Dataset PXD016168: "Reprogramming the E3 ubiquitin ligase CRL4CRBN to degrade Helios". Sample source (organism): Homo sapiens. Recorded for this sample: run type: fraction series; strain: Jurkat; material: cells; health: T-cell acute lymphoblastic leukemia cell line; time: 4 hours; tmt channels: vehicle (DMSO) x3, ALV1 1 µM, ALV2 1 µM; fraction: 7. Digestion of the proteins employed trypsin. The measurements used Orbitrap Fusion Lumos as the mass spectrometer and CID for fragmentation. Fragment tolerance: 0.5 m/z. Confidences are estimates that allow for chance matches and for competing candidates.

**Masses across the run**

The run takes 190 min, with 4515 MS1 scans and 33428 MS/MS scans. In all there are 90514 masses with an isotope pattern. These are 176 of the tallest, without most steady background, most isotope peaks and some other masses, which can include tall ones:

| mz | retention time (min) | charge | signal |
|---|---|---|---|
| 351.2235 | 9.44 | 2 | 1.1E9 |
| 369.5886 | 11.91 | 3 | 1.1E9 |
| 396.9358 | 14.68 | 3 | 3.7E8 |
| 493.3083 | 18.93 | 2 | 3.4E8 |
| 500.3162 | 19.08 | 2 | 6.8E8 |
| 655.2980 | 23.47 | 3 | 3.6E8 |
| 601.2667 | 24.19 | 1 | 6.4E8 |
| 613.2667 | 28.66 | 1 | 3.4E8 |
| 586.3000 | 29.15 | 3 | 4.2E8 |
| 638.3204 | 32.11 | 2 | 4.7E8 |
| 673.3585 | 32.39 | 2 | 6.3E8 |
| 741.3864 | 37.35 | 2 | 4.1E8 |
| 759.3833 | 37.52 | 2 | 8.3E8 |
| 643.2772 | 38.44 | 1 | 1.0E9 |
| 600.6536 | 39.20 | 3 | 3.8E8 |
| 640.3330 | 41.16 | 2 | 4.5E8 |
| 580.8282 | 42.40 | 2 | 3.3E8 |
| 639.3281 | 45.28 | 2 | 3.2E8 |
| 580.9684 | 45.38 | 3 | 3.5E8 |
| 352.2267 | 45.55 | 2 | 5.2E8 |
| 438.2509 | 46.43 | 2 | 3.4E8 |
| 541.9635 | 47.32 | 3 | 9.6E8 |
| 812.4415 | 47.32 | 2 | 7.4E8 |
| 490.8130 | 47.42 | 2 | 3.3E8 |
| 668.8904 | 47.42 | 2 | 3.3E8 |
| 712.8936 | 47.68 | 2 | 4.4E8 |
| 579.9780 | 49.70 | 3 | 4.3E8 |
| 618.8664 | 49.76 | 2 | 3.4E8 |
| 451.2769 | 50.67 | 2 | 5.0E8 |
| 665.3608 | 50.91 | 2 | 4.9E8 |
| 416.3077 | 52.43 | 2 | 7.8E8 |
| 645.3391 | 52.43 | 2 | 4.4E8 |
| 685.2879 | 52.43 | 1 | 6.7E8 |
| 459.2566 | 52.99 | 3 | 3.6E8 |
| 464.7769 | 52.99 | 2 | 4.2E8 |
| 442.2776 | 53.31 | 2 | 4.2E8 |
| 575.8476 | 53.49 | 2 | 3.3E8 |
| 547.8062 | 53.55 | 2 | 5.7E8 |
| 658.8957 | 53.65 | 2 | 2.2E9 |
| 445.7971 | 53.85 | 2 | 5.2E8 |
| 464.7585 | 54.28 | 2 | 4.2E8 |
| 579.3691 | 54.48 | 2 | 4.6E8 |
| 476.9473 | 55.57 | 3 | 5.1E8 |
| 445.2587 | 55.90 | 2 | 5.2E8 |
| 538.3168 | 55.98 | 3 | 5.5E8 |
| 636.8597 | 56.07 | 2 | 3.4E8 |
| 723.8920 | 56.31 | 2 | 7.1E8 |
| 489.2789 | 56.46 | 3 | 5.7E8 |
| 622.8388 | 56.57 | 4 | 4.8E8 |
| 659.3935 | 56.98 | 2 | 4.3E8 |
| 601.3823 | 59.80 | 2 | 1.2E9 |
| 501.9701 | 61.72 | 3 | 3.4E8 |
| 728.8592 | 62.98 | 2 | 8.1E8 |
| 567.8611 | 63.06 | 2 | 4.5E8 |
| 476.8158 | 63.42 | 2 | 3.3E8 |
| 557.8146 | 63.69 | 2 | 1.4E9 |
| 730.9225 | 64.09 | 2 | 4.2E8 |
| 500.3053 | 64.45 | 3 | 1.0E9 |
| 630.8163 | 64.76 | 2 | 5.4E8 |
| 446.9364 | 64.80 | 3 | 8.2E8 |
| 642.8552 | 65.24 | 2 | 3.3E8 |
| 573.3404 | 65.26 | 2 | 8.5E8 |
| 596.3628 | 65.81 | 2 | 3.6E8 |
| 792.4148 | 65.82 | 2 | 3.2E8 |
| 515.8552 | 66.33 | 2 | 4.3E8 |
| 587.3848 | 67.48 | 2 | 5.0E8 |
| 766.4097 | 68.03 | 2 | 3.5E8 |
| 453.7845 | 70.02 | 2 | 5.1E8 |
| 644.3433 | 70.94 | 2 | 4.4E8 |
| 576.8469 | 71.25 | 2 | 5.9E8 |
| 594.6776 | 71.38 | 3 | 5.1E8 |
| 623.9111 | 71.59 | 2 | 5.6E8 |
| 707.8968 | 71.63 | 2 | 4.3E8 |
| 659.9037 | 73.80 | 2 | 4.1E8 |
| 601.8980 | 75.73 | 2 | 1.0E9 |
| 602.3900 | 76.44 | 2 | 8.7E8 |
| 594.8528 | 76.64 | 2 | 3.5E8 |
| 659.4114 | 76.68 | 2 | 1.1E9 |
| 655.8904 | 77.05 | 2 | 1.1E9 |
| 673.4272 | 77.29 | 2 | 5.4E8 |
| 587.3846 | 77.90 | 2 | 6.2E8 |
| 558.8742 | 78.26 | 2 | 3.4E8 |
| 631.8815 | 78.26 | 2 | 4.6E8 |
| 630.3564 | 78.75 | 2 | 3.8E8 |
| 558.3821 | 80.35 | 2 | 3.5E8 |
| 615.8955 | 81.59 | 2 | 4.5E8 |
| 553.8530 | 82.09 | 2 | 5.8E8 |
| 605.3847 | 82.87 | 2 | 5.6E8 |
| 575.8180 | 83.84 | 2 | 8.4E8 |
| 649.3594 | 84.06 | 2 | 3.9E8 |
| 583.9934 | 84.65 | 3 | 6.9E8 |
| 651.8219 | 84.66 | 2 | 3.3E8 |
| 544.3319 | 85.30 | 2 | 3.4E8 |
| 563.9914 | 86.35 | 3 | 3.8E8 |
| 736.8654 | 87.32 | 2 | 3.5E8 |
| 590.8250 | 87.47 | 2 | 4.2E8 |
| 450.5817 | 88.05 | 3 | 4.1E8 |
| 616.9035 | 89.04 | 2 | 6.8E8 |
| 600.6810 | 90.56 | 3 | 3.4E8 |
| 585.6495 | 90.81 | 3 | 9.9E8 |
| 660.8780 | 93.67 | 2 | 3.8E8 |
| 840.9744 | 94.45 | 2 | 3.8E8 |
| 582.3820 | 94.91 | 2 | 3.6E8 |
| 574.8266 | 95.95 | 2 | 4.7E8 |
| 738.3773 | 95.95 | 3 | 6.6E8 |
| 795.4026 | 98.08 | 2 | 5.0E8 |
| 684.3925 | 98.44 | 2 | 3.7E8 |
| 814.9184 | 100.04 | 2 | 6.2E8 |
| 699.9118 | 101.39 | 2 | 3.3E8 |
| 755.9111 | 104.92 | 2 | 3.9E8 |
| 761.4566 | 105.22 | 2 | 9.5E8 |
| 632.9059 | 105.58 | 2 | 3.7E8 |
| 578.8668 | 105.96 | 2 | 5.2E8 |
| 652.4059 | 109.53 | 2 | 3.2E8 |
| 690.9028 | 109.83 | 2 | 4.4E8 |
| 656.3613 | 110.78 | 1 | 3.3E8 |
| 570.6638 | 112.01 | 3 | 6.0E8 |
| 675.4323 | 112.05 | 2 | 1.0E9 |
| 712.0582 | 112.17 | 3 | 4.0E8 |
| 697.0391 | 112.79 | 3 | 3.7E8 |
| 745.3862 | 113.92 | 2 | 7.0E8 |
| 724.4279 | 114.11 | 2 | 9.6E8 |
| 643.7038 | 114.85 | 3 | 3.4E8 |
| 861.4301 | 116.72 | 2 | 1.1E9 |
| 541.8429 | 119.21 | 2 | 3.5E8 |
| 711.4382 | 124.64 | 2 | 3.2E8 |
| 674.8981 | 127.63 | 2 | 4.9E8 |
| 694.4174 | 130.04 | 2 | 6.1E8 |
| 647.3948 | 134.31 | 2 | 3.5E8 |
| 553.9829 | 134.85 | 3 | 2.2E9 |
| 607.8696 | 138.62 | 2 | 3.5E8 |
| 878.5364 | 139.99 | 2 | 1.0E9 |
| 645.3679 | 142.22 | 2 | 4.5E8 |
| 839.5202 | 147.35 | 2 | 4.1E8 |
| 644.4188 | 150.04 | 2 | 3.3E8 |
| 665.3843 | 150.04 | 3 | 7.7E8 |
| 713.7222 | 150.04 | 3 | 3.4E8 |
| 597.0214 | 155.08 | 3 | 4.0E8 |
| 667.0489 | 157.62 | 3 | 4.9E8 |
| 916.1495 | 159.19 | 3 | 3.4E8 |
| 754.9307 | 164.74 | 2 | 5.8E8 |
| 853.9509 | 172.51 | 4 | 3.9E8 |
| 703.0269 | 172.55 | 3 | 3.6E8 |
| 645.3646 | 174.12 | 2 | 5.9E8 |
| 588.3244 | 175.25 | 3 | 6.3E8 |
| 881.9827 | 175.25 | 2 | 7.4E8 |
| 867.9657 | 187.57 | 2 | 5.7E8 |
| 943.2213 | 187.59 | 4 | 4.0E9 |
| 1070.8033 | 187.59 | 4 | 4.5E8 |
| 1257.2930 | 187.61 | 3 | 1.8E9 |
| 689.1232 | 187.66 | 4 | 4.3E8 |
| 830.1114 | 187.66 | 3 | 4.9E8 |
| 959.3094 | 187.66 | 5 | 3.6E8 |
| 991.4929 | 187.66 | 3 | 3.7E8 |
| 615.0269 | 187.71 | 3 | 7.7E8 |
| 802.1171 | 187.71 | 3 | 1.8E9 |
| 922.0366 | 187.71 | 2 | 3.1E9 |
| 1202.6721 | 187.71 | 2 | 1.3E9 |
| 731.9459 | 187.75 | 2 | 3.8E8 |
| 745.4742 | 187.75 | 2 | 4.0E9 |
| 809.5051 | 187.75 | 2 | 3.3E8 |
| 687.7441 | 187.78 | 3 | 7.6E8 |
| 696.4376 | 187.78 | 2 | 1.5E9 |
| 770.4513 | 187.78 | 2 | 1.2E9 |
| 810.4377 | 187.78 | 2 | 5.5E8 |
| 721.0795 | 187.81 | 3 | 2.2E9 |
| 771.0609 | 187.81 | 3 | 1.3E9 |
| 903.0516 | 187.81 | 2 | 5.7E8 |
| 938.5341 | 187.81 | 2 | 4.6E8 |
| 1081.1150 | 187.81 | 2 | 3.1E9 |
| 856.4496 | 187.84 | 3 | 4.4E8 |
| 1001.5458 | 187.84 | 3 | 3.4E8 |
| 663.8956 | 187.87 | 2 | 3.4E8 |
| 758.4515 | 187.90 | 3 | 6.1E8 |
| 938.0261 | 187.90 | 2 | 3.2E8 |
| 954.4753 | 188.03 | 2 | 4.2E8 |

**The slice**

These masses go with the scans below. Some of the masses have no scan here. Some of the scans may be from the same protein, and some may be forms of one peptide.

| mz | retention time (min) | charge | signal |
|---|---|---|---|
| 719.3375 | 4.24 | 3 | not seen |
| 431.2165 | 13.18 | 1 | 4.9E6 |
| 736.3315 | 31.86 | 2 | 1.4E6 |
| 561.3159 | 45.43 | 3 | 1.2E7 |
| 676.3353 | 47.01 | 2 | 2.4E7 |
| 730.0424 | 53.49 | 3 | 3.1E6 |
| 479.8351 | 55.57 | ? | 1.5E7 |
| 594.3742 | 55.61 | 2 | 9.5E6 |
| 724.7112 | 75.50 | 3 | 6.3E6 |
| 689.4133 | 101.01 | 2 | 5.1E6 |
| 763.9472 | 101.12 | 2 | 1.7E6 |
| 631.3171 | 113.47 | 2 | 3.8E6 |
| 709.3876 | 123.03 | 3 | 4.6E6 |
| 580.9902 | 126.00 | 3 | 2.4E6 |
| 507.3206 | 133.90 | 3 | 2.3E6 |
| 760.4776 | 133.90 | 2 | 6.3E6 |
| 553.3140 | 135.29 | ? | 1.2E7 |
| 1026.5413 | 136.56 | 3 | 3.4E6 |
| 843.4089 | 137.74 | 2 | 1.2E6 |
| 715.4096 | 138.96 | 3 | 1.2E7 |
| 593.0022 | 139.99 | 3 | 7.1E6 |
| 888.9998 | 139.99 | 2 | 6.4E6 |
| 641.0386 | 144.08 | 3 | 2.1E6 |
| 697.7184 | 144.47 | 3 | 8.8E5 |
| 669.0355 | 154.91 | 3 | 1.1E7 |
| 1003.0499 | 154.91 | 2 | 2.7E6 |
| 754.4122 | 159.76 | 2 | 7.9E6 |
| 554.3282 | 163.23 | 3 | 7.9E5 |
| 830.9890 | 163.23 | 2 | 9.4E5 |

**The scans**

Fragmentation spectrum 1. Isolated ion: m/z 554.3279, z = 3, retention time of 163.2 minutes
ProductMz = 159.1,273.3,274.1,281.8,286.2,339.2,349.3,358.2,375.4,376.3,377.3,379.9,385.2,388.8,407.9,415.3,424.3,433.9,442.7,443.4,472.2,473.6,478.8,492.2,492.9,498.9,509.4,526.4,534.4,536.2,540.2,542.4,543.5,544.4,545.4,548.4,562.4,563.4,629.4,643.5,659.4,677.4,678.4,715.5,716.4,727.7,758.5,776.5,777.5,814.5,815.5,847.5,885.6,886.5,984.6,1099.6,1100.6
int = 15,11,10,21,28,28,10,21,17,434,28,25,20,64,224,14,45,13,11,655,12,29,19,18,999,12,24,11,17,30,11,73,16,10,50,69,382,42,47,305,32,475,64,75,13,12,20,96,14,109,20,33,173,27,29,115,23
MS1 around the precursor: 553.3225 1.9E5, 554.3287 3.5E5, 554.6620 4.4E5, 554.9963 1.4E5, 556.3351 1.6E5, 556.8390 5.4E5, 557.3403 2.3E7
Rank 1: [TMT6plex]-GVESIVAVDWK[TMT6plex], probability 99%
Protein: Eukaryotic translation initiation factor 2D (EIF2D, P41214)
What each peak is: 376.3: y1; 562.4: y2; 281.8: y2^2; 677.4: y3; 339.2: y3^2; 776.5: y4; 388.8: y4^2; 847.5: y5; 424.3: y5^2; 715.5: b5; 814.5: b6; 407.9: b6^2; 885.6: b7; 443.4: b7^2; 984.6: b8; 492.9: b8^2; 1099.6: b9; 643.5: b10^2; 545.4: y2-17; 659.4: y3-18; 629.4: y9-18^2; 548.4: prec-18^3; 377.3: y1+i; 563.4: y2+i; 678.4: y3+i; 716.4: b5+i; 777.5: y4+i; 815.5: b6+i; 886.5: b7+i; 1100.6: b9+i

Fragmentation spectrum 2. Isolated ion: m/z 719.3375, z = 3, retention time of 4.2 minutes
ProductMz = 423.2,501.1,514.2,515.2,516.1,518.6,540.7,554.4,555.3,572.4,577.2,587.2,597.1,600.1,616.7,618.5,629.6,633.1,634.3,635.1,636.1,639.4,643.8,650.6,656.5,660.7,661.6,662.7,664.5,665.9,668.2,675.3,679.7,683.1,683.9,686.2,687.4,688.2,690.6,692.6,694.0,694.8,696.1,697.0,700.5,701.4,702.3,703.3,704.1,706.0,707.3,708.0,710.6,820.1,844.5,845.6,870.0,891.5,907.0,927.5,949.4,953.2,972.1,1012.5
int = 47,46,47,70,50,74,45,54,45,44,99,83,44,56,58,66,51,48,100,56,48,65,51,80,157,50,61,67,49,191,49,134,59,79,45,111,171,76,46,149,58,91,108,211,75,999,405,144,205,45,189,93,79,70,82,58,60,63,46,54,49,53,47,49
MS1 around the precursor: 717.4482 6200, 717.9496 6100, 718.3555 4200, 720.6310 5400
Rank 1: unassigned

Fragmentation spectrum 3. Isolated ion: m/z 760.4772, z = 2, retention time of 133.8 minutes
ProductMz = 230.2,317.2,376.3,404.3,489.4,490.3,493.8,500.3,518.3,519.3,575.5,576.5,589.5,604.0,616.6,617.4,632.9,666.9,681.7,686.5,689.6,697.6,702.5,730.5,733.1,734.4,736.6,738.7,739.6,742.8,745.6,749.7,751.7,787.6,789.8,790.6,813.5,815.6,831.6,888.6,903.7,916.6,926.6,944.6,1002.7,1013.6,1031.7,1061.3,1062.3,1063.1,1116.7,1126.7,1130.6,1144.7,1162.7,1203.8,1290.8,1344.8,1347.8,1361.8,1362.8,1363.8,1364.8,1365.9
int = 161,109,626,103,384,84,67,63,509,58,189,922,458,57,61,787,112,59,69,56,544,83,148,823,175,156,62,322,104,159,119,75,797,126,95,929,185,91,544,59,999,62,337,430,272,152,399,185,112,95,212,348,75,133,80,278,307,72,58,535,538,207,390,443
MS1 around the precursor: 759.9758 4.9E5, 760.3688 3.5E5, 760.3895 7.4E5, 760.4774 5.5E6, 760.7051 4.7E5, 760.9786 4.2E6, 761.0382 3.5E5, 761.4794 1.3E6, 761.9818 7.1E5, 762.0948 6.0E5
Rank 1: [TMT6plex]-SSNVLTLSLK[TMT6plex], probability 99%
Protein: Ubiquitin carboxyl-terminal hydrolase 42 (USP42, Q9H9J4)
What each peak is: 489.4: y2; 576.5: y3; 689.6: y4; 790.6: y5; 903.7: y6; 1002.7: y7; 1116.7: y8; 1203.8: y9; 317.2: b1; 404.3: b2; 518.3: b3; 617.4: b4; 730.5: b5; 831.6: b6; 944.6: b7; 1031.7: b8; 1144.7: b9; 500.3: b3-18; 813.5: b6-18; 926.6: b7-18; 1013.6: b8-18; 1126.7: b9-18; 589.5: a4; 702.5: a5; 916.6: a7; 376.3: y1 or a2; 751.7: prec-18^2; 519.3: b3+i

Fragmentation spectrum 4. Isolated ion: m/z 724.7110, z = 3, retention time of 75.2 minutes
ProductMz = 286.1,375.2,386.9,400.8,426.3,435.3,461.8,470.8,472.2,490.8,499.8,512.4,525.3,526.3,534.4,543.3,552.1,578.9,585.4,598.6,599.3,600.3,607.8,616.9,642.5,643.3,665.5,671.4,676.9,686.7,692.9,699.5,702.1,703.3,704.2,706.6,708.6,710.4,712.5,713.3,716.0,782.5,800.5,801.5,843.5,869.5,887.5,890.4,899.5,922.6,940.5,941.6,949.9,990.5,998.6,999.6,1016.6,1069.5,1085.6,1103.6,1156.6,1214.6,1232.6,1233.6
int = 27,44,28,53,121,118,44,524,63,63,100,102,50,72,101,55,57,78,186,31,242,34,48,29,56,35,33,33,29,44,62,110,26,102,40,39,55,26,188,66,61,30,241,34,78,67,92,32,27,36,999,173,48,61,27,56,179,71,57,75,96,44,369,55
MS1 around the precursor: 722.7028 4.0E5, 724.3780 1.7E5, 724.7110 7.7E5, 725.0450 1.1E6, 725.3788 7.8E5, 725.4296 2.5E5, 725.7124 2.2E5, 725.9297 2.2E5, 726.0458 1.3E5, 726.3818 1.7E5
Rank 1: [TMT6plex]-EIIGGTSESEPMLSHTVR, probability 99%
Protein: ORC ubiquitin ligase 1 (OBI1, Q5W0B1)
What each peak is: 375.2: y3; 512.4: y4; 599.3: y5; 712.5: y6; 843.5: y7; 940.5: y8; 470.8: y8^2; 1069.5: y9; 1156.6: y10; 578.9: y10^2; 585.4: b3; 642.5: b4; 699.5: b5; 800.5: b6; 887.5: b7; 1016.6: b8; 1103.6: b9; 1232.6: b10; 616.9: b10^2; 665.5: b11^2; 899.5: b15^2; 922.6: y8-18; 782.5: b6-18; 869.5: b7-18; 998.6: b8-18; 1085.6: b9-18; 671.4: a5; 600.3: y5+i; 713.3: y6+i; 801.5: b6+i; 941.6: y8+i; 1233.6: b10+i

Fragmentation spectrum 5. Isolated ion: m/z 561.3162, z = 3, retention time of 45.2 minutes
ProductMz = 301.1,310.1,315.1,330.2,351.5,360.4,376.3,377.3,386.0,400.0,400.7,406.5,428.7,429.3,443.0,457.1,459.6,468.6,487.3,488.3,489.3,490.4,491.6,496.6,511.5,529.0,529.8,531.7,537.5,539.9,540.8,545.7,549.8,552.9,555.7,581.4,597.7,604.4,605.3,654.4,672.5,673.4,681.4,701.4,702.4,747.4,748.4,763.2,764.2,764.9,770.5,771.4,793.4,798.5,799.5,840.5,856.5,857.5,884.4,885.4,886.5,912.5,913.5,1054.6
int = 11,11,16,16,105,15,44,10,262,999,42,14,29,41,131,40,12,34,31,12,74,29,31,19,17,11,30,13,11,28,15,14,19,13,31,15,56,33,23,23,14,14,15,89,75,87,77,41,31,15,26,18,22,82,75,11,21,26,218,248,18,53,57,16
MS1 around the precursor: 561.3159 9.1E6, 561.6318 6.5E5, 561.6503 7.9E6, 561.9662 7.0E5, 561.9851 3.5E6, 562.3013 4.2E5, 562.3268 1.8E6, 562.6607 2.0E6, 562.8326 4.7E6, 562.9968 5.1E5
Rank 1: [TMT6plex]-EQPYHPPDIK[TMT6plex], probability 99%
Protein: Eukaryotic translation initiation factor 2D (EIF2D, P41214)
What each peak is: 376.3: y1; 489.3: y2; 604.4: y3; 701.4: y4; 351.5: y4^2; 798.5: y5; 400.0: y5^2; 487.3: b2; 747.4: b4; 884.4: b5; 443.0: b5^2; 539.9: b7^2; 377.3: y1+i; 488.3: b2+i; 490.4: y2+i

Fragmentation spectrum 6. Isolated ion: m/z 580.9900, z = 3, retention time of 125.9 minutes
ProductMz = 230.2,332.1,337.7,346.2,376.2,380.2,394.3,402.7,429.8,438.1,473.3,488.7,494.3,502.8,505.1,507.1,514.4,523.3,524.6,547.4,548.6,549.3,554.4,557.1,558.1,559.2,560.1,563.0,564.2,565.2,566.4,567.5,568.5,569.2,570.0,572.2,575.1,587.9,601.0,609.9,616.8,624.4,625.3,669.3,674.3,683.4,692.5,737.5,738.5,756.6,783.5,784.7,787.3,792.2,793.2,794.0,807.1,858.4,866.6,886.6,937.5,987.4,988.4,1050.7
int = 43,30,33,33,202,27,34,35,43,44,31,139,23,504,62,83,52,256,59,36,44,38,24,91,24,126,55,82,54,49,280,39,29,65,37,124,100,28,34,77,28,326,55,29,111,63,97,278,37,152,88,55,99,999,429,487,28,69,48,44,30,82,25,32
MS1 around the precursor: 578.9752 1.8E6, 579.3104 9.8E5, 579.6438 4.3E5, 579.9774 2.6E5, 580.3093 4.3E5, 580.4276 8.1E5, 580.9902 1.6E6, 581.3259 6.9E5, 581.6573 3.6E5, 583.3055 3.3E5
Rank 1: unassigned

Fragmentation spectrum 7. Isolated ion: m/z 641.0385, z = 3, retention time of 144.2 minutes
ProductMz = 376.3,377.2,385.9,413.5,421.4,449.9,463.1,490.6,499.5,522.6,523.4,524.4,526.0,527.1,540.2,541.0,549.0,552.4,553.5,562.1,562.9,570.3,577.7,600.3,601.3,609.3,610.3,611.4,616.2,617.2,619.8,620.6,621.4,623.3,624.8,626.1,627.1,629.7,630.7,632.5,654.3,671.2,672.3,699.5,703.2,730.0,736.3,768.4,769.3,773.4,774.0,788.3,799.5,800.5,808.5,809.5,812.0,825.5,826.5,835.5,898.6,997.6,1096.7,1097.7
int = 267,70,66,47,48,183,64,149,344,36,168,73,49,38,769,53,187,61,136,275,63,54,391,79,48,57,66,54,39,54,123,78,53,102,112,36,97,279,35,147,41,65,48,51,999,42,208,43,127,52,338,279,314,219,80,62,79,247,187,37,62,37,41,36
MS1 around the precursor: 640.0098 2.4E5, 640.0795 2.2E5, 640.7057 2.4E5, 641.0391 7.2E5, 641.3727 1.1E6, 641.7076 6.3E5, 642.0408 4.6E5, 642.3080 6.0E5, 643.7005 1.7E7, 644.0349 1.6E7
Rank 1: [TMT6plex]-LQVTQPTVGMNFK[TMT6plex], probability 99%
Protein: Small ribosomal subunit protein eS17 (RPS17, P08708)
What each peak is: 376.3: y1; 523.4: y2; 768.4: y4; 825.5: y5; 562.1: y8^2; 570.3: b3; 799.5: b5; 997.6: b7; 499.5: b7^2; 1096.7: b8; 549.0: b8^2; 577.7: b9^2; 808.5: y5-17; 552.4: b3-18; 490.6: b7-18^2; 540.2: b8-18^2; 377.2: y1+i; 524.4: y2+i; 1097.7: b8+i

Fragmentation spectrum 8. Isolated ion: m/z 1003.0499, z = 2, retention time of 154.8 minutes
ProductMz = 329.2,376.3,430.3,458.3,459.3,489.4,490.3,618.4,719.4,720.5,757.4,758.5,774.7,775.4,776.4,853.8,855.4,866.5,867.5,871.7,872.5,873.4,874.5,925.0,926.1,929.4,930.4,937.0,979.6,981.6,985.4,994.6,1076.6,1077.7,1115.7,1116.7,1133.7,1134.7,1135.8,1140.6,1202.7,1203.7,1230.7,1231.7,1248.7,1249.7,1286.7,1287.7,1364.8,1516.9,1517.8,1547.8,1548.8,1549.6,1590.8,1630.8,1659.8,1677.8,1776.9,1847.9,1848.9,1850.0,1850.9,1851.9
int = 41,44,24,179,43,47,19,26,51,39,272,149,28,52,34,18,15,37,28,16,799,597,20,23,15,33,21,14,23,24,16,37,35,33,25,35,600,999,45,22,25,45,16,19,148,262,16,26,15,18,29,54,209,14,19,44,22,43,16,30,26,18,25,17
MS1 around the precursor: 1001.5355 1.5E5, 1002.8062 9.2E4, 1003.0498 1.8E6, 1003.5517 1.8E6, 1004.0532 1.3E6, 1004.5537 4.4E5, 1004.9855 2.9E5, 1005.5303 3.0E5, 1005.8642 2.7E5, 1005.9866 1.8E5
Rank 1: [TMT6plex]-VEPSDN[Deamidated]GPLFTELK[TMT6plex], probability 99%
Protein: Serine/threonine-protein kinase VRK1 (VRK1, Q99986)
What each peak is: 376.3: y1; 489.4: y2; 618.4: y3; 719.4: y4; 866.5: y5; 979.6: y6; 1076.6: y7; 1133.7: y8; 1248.7: y9; 1547.8: y12; 329.2: b1; 458.3: b2; 757.4: b5; 872.5: b6; 929.4: b7; 1286.7: b10; 1115.7: y8-18; 1116.7: y8-17; 1230.7: y9-18; 1231.7: y9-17; 1659.8: y13-17; 855.4: b6-17; 430.3: a2; 459.3: b2+i; 490.3: y2+i; 758.5: b5+i; 930.4: b7+i

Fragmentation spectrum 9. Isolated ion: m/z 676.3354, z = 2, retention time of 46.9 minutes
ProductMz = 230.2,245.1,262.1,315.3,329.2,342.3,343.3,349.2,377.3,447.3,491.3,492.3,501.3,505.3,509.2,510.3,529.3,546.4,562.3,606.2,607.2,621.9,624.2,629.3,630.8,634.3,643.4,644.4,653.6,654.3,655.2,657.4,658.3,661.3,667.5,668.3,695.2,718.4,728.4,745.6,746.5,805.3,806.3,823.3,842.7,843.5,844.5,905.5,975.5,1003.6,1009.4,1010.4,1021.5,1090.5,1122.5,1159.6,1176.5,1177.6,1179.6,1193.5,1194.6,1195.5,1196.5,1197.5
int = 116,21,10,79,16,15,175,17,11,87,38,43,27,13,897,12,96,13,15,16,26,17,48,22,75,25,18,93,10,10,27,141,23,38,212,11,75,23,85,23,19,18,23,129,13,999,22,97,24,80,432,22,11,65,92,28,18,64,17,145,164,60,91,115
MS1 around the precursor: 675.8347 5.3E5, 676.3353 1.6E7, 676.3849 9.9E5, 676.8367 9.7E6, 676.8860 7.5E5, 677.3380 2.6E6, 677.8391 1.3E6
Rank 1: [TMT6plex]-LWQADC[Carbamidomethyl]SSR, probability 99%
Protein: Guanine nucleotide-binding protein subunit beta-like protein 1 (GNB1L, Q9BYB4)
What each peak is: 349.2: y3; 509.2: y4; 624.2: y5; 695.2: y6; 823.3: y7; 1009.4: y8; 343.3: b1; 529.3: b2; 657.4: b3; 728.4: b4; 843.5: b5; 1003.6: b6; 1090.5: b7; 1177.6: b8; 245.1: y2-17; 491.3: y4-18; 492.3: y4-17; 607.2: y5-17; 806.3: y7-17; 1159.6: b8-18; 315.3: a1; 501.3: a2; 629.3: a3; 975.5: a6; 667.5: prec-18^2; 510.3: y4+i; 658.3: b3+i; 844.5: b5+i; 1010.4: y8+i

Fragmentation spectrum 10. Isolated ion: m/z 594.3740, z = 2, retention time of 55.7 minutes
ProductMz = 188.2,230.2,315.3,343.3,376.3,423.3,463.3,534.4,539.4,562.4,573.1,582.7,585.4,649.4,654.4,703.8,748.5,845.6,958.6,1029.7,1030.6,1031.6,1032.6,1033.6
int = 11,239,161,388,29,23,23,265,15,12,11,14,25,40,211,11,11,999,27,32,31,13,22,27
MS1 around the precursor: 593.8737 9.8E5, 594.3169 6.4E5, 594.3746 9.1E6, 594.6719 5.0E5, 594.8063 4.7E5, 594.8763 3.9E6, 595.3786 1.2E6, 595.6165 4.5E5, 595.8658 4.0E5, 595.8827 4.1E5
Rank 1: [TMT6plex]-IPVDASK[TMT6plex], probability 90%
What each peak is: 376.3: y1; 463.3: y2; 534.4: y3; 649.4: y4; 748.5: y5; 845.6: y6; 343.3: b1; 539.4: b3; 654.4: b4; 315.3: a1; 585.4: prec-18^2

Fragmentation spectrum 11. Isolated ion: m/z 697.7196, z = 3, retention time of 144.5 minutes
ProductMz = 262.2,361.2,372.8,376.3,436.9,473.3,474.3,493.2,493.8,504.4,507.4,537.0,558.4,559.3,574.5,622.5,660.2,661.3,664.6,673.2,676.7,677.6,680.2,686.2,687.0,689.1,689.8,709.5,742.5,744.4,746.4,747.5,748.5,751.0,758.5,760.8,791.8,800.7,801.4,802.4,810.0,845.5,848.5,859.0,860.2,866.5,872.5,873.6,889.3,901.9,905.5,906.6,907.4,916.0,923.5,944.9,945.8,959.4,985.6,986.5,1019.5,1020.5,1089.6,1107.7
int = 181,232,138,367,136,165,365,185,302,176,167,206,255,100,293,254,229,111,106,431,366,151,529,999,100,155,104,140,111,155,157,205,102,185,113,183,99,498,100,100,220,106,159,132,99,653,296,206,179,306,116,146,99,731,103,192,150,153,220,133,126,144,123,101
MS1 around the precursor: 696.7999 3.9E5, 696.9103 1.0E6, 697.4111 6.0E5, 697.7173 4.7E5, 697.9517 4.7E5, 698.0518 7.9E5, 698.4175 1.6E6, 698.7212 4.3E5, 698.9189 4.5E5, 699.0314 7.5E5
Rank 1: [TMT6plex]-NTLWQISNGTSSVIVSR, probability 99%
Protein: Isoform B of F-box/WD repeat-containing protein 11 (FBXW11, Q9UKB1-3)
What each peak is: 262.2: y2; 361.2: y3; 474.3: y4; 747.5: y7; 848.5: y8; 905.5: y9; 1019.5: y10; 558.4: b3; 744.4: b4; 872.5: b5; 985.6: b6; 622.5: b9^2; 673.2: b10^2; 916.0: b15^2; 1089.6: y11-17; 800.7: b13-18^2; 559.3: b3+i; 748.5: y7+i; 873.6: b5+i; 986.5: b6+i

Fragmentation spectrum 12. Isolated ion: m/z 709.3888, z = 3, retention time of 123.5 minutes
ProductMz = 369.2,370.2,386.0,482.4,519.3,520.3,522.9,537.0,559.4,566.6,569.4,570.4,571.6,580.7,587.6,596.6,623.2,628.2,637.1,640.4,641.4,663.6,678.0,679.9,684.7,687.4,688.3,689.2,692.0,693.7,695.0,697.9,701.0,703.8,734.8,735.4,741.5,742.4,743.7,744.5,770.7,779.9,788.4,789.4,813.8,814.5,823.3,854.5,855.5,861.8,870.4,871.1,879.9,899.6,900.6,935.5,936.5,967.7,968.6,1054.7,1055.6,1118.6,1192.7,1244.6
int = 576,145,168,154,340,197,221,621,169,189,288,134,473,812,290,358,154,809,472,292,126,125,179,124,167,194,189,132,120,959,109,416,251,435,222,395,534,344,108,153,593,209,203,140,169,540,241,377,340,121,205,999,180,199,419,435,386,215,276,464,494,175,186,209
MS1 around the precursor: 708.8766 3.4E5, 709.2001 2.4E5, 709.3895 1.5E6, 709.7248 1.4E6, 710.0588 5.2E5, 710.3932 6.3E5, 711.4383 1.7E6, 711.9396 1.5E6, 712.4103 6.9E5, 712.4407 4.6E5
Rank 1: [TMT6plex]-GASGGQTFHSLLTASLPPR, probability 99%
Protein: Integrator complex subunit 1 (INTS1, Q8N201)
What each peak is: 369.2: y3; 482.4: y4; 569.4: y5; 640.4: y6; 741.5: y7; 854.5: y8; 1054.7: y10; 596.6: y11^2; 559.4: b5; 687.4: b6; 788.4: b7; 935.5: b8; 537.0: b9^2; 580.7: b10^2; 637.1: b11^2; 693.7: b12^2; 779.9: b14^2; 823.3: b15^2; 967.7: b18-18^2 or y9; 703.8: prec-18^3; 370.2: y3+i; 570.4: y5+i; 641.4: y6+i

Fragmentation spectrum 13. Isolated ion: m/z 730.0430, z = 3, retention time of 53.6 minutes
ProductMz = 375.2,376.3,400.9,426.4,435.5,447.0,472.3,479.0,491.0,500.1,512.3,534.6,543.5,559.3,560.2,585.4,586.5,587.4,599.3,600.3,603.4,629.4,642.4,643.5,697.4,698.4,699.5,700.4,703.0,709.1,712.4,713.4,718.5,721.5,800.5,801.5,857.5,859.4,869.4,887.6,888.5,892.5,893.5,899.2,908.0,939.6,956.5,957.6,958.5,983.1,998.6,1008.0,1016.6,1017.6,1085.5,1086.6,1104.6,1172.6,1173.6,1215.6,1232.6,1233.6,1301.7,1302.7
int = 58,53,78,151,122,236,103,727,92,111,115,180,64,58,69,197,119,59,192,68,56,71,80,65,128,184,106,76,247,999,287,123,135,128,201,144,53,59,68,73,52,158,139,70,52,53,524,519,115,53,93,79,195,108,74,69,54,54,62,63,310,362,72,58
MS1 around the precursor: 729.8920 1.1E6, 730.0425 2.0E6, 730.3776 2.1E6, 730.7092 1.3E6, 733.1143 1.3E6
Against scan 4, the neutral mass is about 16.00 Da heavier. Shared peaks include scan 4's b6, b7, b8, b10, y3, y4, y5 and y6. Moved by the same mass, divided by the ion's charge: that scan's y7 to 859.4, y8 to 956.5, y8^2 to 479.0, y9 to 1085.5, y10 to 1172.6.
Rank 1: [TMT6plex]-EIIGGTSESEPM[Oxidation]LSHTVR, probability 99%
Protein: ORC ubiquitin ligase 1 (OBI1, Q5W0B1)
What each peak is: 375.2: y3; 512.3: y4; 599.3: y5; 712.4: y6; 859.4: y7; 956.5: y8; 479.0: y8^2; 1085.5: y9; 1172.6: y10; 1301.7: y11; 472.3: b2; 585.4: b3; 642.4: b4; 800.5: b6; 887.6: b7; 1016.6: b8; 1232.6: b10; 939.6: y8-17; 998.6: b17-18^2 or b8-18; 600.3: y5+i; 713.4: y6+i; 888.5: b7+i; 1017.6: b8+i; 1302.7: y11+i

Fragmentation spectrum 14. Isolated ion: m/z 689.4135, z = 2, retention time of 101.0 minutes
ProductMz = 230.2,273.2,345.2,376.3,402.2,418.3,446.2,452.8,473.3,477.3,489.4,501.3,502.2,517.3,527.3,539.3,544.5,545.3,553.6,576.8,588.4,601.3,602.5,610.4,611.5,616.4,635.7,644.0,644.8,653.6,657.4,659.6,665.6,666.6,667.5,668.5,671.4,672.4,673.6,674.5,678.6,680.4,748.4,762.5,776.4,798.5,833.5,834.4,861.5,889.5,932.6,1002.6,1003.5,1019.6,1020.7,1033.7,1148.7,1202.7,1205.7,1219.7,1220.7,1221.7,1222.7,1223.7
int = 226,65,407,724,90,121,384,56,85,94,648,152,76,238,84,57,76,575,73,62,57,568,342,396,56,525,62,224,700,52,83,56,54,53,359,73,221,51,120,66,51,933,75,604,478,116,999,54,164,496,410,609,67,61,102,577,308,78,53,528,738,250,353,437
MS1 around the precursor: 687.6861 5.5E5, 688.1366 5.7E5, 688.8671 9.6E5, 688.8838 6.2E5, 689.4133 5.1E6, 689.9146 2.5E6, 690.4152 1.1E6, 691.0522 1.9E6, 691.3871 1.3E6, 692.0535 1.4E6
Rank 1: [TMT6plex]-DTVAC[Carbamidomethyl]ILK[TMT6plex], probability 99%
Protein: DNA replication ATP-dependent helicase/nuclease DNA2 (DNA2, P51530)
What each peak is: 376.3: y1; 489.4: y2; 602.5: y3; 762.5: y4; 833.5: y5; 932.6: y6; 1033.7: y7; 345.2: b1; 446.2: b2; 545.3: b3; 616.4: b4; 776.4: b5; 889.5: b6; 1002.6: b7; 527.3: b3-18; 418.3: a2; 517.3: a3; 588.4: a4; 748.4: a5; 861.5: a6; 680.4: prec-18^2; 834.4: y5+i; 1003.5: b7+i

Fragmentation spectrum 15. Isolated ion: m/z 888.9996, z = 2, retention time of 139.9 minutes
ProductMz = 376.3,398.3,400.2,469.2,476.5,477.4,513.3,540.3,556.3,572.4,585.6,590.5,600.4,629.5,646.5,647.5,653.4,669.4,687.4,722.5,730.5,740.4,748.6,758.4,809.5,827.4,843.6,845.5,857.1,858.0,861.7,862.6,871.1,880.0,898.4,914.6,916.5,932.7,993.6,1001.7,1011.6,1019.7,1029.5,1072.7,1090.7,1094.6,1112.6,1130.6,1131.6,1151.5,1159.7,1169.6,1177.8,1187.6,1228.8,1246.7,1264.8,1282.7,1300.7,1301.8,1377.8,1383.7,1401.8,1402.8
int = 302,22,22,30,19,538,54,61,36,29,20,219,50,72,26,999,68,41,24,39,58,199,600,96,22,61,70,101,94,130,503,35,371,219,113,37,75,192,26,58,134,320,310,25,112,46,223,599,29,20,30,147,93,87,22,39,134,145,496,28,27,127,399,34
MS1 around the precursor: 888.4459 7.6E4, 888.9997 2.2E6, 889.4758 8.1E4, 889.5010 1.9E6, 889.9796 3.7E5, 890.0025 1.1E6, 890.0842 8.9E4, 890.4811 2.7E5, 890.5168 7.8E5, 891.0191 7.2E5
Rank 1: DAAAALSSASALTGLTK[TMT6plex], probability 99%
Protein: Integrator complex subunit 1 (INTS1, Q8N201)
What each peak is: 376.3: y1; 477.4: y2; 590.5: y3; 647.5: y4; 748.6: y5; 861.7: y6; 932.7: y7; 1019.7: y8; 1090.7: y9; 1177.8: y10; 1264.8: y11; 1377.8: y12; 400.2: b5; 513.3: b6; 600.4: b7; 687.4: b8; 758.4: b9; 845.5: b10; 916.5: b11; 1029.5: b12; 1130.6: b13; 1187.6: b14; 1300.7: b15; 1401.8: b16; 629.5: y4-18; 843.6: y6-18; 914.6: y7-18; 1072.7: y9-18; 1246.7: y11-18; 669.4: b8-18; 740.4: b9-18; 827.4: b10-18; 898.4: b11-18; 1011.6: b12-18; 1112.6: b13-18; 1169.6: b14-18; 1282.7: b15-18; 1383.7: b16-18; 880.0: prec-18^2; 862.6: y6+i; 1131.6: b13+i; 1301.8: b15+i; 1402.8: b16+i

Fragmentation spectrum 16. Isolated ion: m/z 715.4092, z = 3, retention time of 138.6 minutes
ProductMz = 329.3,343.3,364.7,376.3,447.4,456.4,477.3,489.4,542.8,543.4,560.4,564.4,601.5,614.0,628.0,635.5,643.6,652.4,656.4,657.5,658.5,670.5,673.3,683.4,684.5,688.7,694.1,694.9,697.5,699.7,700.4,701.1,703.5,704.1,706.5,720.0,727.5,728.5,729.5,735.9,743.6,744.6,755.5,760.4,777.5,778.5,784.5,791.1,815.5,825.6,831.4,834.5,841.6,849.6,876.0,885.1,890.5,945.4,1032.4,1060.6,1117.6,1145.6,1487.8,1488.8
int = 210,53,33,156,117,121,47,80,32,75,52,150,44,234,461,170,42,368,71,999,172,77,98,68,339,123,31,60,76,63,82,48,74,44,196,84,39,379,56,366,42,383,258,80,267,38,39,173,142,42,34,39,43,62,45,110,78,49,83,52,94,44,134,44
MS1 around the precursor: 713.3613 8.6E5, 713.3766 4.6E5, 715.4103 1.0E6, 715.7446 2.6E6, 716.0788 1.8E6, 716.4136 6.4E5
Rank 1: [TMT6plex]-QEILAFEGHLAAASTK[TMT6plex], probability 99%
Protein: Integrator complex subunit 1 (INTS1, Q8N201)
What each peak is: 376.3: y1; 477.3: y2; 564.4: y3; 635.5: y4; 706.5: y5; 777.5: y6; 890.5: y7; 542.8: y9^2; 784.5: b5; 1060.6: b7; 1117.6: b8; 628.0: b9^2; 684.5: b10^2; 720.0: b11^2; 755.5: b12^2; 791.1: b13^2; 834.5: b14^2; 760.4: y6-17; 825.6: b14-18^2; 876.0: b15-18^2; 885.1: b15^2 or y15-18^2; 778.5: y6+i

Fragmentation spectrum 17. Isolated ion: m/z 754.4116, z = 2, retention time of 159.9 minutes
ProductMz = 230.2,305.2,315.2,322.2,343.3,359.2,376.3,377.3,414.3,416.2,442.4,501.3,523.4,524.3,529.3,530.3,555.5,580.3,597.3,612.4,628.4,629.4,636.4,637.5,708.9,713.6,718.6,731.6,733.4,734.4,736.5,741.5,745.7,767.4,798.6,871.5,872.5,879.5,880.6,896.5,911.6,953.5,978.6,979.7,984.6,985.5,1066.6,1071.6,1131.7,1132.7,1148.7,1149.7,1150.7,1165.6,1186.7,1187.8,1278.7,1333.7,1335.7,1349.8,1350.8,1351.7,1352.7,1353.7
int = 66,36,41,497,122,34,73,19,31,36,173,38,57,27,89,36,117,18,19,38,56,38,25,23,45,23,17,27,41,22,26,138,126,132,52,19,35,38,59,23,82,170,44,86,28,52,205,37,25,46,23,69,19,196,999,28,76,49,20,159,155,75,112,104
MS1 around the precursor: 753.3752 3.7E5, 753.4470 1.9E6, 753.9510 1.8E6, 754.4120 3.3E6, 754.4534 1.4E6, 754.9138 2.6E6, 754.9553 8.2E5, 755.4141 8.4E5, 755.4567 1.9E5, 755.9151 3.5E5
Rank 1: [TMT6plex]-LVLGEGLC[Carbamidomethyl]DFR, probability 99%
Protein: Rab11 family-interacting protein 1 (RAB11FIP1, Q6WKZ4)
What each peak is: 322.2: y2; 597.3: y4; 767.4: y6; 896.5: y7; 953.5: y8; 1066.6: y9; 1165.6: y10; 343.3: b1; 442.4: b2; 555.5: b3; 612.4: b4; 741.5: b5; 798.6: b6; 911.6: b7; 1071.6: b8; 1186.7: b9; 1333.7: b10; 305.2: y2-17; 580.3: y4-17; 879.5: y7-17; 1148.7: y10-17; 414.3: a2; 745.7: prec-18^2; 1187.8: b9+i

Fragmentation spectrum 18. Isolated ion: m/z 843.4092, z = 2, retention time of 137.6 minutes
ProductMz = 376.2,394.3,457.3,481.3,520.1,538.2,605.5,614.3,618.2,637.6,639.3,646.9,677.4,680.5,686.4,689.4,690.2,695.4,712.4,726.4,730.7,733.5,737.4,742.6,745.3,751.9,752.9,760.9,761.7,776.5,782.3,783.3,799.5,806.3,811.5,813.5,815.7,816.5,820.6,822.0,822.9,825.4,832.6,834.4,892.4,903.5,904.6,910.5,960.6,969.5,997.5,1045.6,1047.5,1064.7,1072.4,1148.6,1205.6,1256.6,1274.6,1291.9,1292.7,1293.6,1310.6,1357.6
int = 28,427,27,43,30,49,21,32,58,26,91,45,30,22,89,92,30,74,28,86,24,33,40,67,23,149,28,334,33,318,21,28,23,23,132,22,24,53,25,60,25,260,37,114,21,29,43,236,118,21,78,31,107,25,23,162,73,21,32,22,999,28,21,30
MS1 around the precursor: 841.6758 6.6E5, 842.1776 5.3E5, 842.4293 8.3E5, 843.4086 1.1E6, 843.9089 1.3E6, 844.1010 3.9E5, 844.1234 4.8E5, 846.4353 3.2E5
Rank 1: [TMT6plex]-VQMTSPSSTGSPMF, probability 99%
Protein: Nuclear pore complex protein Nup153 (NUP153, P49790)
What each peak is: 394.3: y3; 481.3: y4; 538.2: y5; 639.3: y6; 726.4: y7; 813.5: y8; 910.5: y9; 997.5: y10; 1357.6: y13; 457.3: b2; 689.4: b4; 776.5: b5; 960.6: b7; 1047.5: b8; 1148.6: b9; 1205.6: b10; 1292.7: b11; 376.2: y3-18; 892.4: y9-18; 834.4: prec-18^2; 690.2: b4+i; 1293.6: b11+i

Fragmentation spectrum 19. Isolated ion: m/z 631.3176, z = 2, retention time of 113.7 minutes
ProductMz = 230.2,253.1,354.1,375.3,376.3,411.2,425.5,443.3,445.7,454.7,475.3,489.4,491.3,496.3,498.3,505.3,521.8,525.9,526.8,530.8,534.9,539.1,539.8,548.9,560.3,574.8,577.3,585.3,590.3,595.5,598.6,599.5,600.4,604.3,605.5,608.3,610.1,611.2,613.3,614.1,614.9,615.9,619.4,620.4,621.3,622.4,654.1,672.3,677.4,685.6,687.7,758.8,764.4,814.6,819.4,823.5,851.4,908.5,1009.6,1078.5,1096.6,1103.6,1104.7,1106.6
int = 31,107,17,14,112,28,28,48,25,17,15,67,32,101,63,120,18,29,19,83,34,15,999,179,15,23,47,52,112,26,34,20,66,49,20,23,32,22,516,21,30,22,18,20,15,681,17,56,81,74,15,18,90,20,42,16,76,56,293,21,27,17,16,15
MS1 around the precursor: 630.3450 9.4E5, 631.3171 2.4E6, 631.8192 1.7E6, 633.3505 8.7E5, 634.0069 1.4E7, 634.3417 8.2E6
Rank 1: [TMT6plex]-NVFSSSGTSF, probability 99%
Protein: Nuclear pore complex protein Nup153 (NUP153, P49790)
What each peak is: 253.1: y2; 411.2: y4; 498.3: y5; 585.3: y6; 672.3: y7; 819.4: y8; 443.3: b2; 590.3: b3; 677.4: b4; 764.4: b5; 851.4: b6; 908.5: b7; 1009.6: b8; 1096.6: b9; 1078.5: b9-18; 622.4: prec-18^2

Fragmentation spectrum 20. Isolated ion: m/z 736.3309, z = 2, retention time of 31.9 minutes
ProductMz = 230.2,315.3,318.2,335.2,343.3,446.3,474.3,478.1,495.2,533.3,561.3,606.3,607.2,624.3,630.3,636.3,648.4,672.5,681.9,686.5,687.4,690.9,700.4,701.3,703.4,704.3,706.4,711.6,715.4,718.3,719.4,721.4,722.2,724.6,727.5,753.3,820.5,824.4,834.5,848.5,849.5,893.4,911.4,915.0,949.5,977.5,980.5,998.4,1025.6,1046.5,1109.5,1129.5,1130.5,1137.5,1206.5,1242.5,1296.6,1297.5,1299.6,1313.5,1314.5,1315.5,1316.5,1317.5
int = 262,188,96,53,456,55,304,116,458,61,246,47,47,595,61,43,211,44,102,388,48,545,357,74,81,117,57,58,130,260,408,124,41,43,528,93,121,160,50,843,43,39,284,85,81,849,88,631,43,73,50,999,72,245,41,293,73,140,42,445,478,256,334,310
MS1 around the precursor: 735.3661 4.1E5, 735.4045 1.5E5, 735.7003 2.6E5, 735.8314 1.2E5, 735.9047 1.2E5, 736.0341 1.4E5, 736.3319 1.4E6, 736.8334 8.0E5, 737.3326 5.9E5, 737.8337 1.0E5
Rank 1: [TMT6plex]-LMSSAEEC[Carbamidomethyl]C[Carbamidomethyl]R, probability 99%
Protein: Integrator complex subunit 1 (INTS1, Q8N201)
What each peak is: 335.2: y2; 495.2: y3; 624.3: y4; 753.3: y5; 824.4: y6; 911.4: y7; 998.4: y8; 1129.5: y9; 343.3: b1; 474.3: b2; 561.3: b3; 648.4: b4; 719.4: b5; 848.5: b6; 977.5: b7; 1137.5: b8; 1297.5: b9; 318.2: y2-17; 478.1: y3-17; 606.3: y4-18; 893.4: y7-18; 980.5: y8-18; 630.3: b4-18; 315.3: a1; 446.3: a2; 533.3: a3; 820.5: a6; 949.5: a7; 1109.5: a8; 727.5: prec-18^2; 849.5: b6+i; 1130.5: y9+i

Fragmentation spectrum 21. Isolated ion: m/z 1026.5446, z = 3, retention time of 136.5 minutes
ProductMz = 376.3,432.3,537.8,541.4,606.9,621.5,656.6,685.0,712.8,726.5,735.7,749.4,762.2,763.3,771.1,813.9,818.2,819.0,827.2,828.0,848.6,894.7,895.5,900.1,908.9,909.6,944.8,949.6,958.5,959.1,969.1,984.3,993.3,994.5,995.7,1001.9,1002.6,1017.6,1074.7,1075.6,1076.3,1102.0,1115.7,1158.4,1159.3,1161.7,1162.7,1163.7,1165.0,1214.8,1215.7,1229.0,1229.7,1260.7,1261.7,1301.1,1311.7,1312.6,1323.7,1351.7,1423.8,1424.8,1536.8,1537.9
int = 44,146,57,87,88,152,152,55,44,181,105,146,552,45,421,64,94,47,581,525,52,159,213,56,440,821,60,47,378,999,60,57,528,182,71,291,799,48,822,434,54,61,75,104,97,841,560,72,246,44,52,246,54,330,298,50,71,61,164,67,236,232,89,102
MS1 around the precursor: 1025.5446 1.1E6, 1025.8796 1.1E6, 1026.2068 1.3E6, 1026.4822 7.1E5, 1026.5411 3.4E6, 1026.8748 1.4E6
Rank 1: [TMT6plex]-C[Carbamidomethyl]EETHAPNSNWVYVMLPSK[TMT6plex]K[TMT6plex], probability 90%; else [TMT6plex]-SDPSGHLTGMVGTALYVSPEVQGSTK[TMT6plex] as its M+1 isotope, probability 5%
The evidence is split between these peptides.
Protein: Isoform 4 of Coiled-coil-helix-coiled-coil-helix domain-containing protein 7 (CHCHD7, Q9BUK0-4)
What each peak is, assuming the first: 376.3: y1; 1161.7: y6; 1260.7: y7; 1423.8: y8; 762.2: y9^2; 1165.0: y16^2; 1215.7: y17^2; 749.4: b4; 909.6: b13^2; 959.1: b14^2; 1351.7: b19^2; 1162.7: y6+i; 1261.7: y7+i; 1424.8: y8+i

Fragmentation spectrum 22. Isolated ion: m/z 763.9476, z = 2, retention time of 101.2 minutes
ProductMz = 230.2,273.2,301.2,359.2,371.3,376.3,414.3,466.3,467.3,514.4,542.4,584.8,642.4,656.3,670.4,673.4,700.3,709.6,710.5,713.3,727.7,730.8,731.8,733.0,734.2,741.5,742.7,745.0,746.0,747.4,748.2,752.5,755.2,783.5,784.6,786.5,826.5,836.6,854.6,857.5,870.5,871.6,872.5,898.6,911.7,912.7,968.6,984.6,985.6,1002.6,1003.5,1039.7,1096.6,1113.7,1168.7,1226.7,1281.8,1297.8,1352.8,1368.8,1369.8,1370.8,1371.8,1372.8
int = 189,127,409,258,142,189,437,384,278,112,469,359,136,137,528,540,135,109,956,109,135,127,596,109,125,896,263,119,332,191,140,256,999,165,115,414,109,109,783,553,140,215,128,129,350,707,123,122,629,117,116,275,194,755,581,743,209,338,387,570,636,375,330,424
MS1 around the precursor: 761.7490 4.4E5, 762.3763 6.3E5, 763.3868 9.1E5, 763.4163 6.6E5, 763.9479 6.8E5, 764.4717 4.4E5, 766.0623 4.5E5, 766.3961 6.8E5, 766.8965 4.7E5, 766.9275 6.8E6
Rank 1: [TMT6plex]-ALQQALGQELAR, probability 99%
Protein: Integrator complex subunit 1 (INTS1, Q8N201)
What each peak is: 359.2: y3; 673.4: y6; 786.5: y7; 857.5: y8; 985.6: y9; 1113.7: y10; 1226.7: y11; 301.2: b1; 414.3: b2; 542.4: b3; 670.4: b4; 741.5: b5; 854.6: b6; 911.7: b7; 1039.7: b8; 1168.7: b9; 1281.8: b10; 1352.8: b11; 656.3: y6-17; 968.6: y9-17; 1096.6: y10-17; 836.6: b6-18; 273.2: a1; 514.4: a3; 642.4: a4; 826.5: a6; 755.2: prec-18^2

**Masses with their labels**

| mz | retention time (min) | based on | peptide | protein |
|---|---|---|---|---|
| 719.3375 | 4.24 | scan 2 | unassigned | - |
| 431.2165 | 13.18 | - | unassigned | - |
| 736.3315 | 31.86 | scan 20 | [TMT6plex]-LMSSAEEC[Carbamidomethyl]C[Carbamidomethyl]R | INTS1 |
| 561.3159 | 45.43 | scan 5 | [TMT6plex]-EQPYHPPDIK[TMT6plex] | EIF2D |
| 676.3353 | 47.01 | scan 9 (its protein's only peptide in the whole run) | [TMT6plex]-LWQADC[Carbamidomethyl]SSR | GNB1L (rests on one peptide) |
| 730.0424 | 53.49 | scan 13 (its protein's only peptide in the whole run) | [TMT6plex]-EIIGGTSESEPM[Oxidation]LSHTVR | OBI1 (rests on one peptide) |
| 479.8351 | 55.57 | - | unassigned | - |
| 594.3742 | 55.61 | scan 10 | [TMT6plex]-IPVDASK[TMT6plex] | - |
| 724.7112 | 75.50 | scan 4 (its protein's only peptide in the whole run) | [TMT6plex]-EIIGGTSESEPMLSHTVR | OBI1 (rests on one peptide) |
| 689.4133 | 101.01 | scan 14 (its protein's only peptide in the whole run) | [TMT6plex]-DTVAC[Carbamidomethyl]ILK[TMT6plex] | DNA2 (rests on one peptide) |
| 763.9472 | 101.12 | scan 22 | [TMT6plex]-ALQQALGQELAR | INTS1 |
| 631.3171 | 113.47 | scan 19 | [TMT6plex]-NVFSSSGTSF | NUP153 |
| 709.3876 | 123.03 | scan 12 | [TMT6plex]-GASGGQTFHSLLTASLPPR | INTS1 |
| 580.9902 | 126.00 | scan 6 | unassigned | - |
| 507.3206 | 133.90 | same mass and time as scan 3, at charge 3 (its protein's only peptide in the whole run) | [TMT6plex]-SSNVLTLSLK[TMT6plex] | USP42 (rests on one peptide) |
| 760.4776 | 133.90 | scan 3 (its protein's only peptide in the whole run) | [TMT6plex]-SSNVLTLSLK[TMT6plex] | USP42 (rests on one peptide) |
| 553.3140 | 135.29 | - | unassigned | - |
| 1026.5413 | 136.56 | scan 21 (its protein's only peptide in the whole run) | [TMT6plex]-C[Carbamidomethyl]EETHAPNSNWVYVMLPSK[TMT6plex]K[TMT6plex] | CHCHD7 (rests on one peptide) |
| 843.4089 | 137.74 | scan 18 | [TMT6plex]-VQMTSPSSTGSPMF | NUP153 |
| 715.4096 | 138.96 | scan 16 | [TMT6plex]-QEILAFEGHLAAASTK[TMT6plex] | INTS1 |
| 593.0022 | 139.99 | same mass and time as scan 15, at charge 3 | DAAAALSSASALTGLTK[TMT6plex] | INTS1 |
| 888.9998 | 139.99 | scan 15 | DAAAALSSASALTGLTK[TMT6plex] | INTS1 |
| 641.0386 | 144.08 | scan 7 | [TMT6plex]-LQVTQPTVGMNFK[TMT6plex] | RPS17 |
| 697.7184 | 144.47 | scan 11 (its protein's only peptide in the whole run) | [TMT6plex]-NTLWQISNGTSSVIVSR | FBXW11 (rests on one peptide) |
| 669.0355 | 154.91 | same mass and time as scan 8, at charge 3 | [TMT6plex]-VEPSDN[Deamidated]GPLFTELK[TMT6plex] | VRK1 |
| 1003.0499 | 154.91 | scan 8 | [TMT6plex]-VEPSDN[Deamidated]GPLFTELK[TMT6plex] | VRK1 |
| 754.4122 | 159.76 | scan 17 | [TMT6plex]-LVLGEGLC[Carbamidomethyl]DFR | RAB11FIP1 |
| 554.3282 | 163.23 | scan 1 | [TMT6plex]-GVESIVAVDWK[TMT6plex] | EIF2D |
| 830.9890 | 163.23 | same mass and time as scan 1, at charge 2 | [TMT6plex]-GVESIVAVDWK[TMT6plex] | EIF2D |

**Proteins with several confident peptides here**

- Scans 1 and 5: 2 peptides of Eukaryotic translation initiation factor 2D (EIF2D, P41214). These scans cover residues 338-348 and 373-382 of its 584 residues.
- Scans 12, 15, 16, 20 and 22: 5 peptides of Integrator complex subunit 1 (INTS1, Q8N201). These scans cover residues 60-76, 804-819, 1297-1315, 1379-1390 and 2091-2100 of its 2190 residues.
- Scans 18 and 19: 2 peptides of Nuclear pore complex protein Nup153 (NUP153, P49790). These scans cover residues 512-525 and 1453-1462 of its 1475 residues.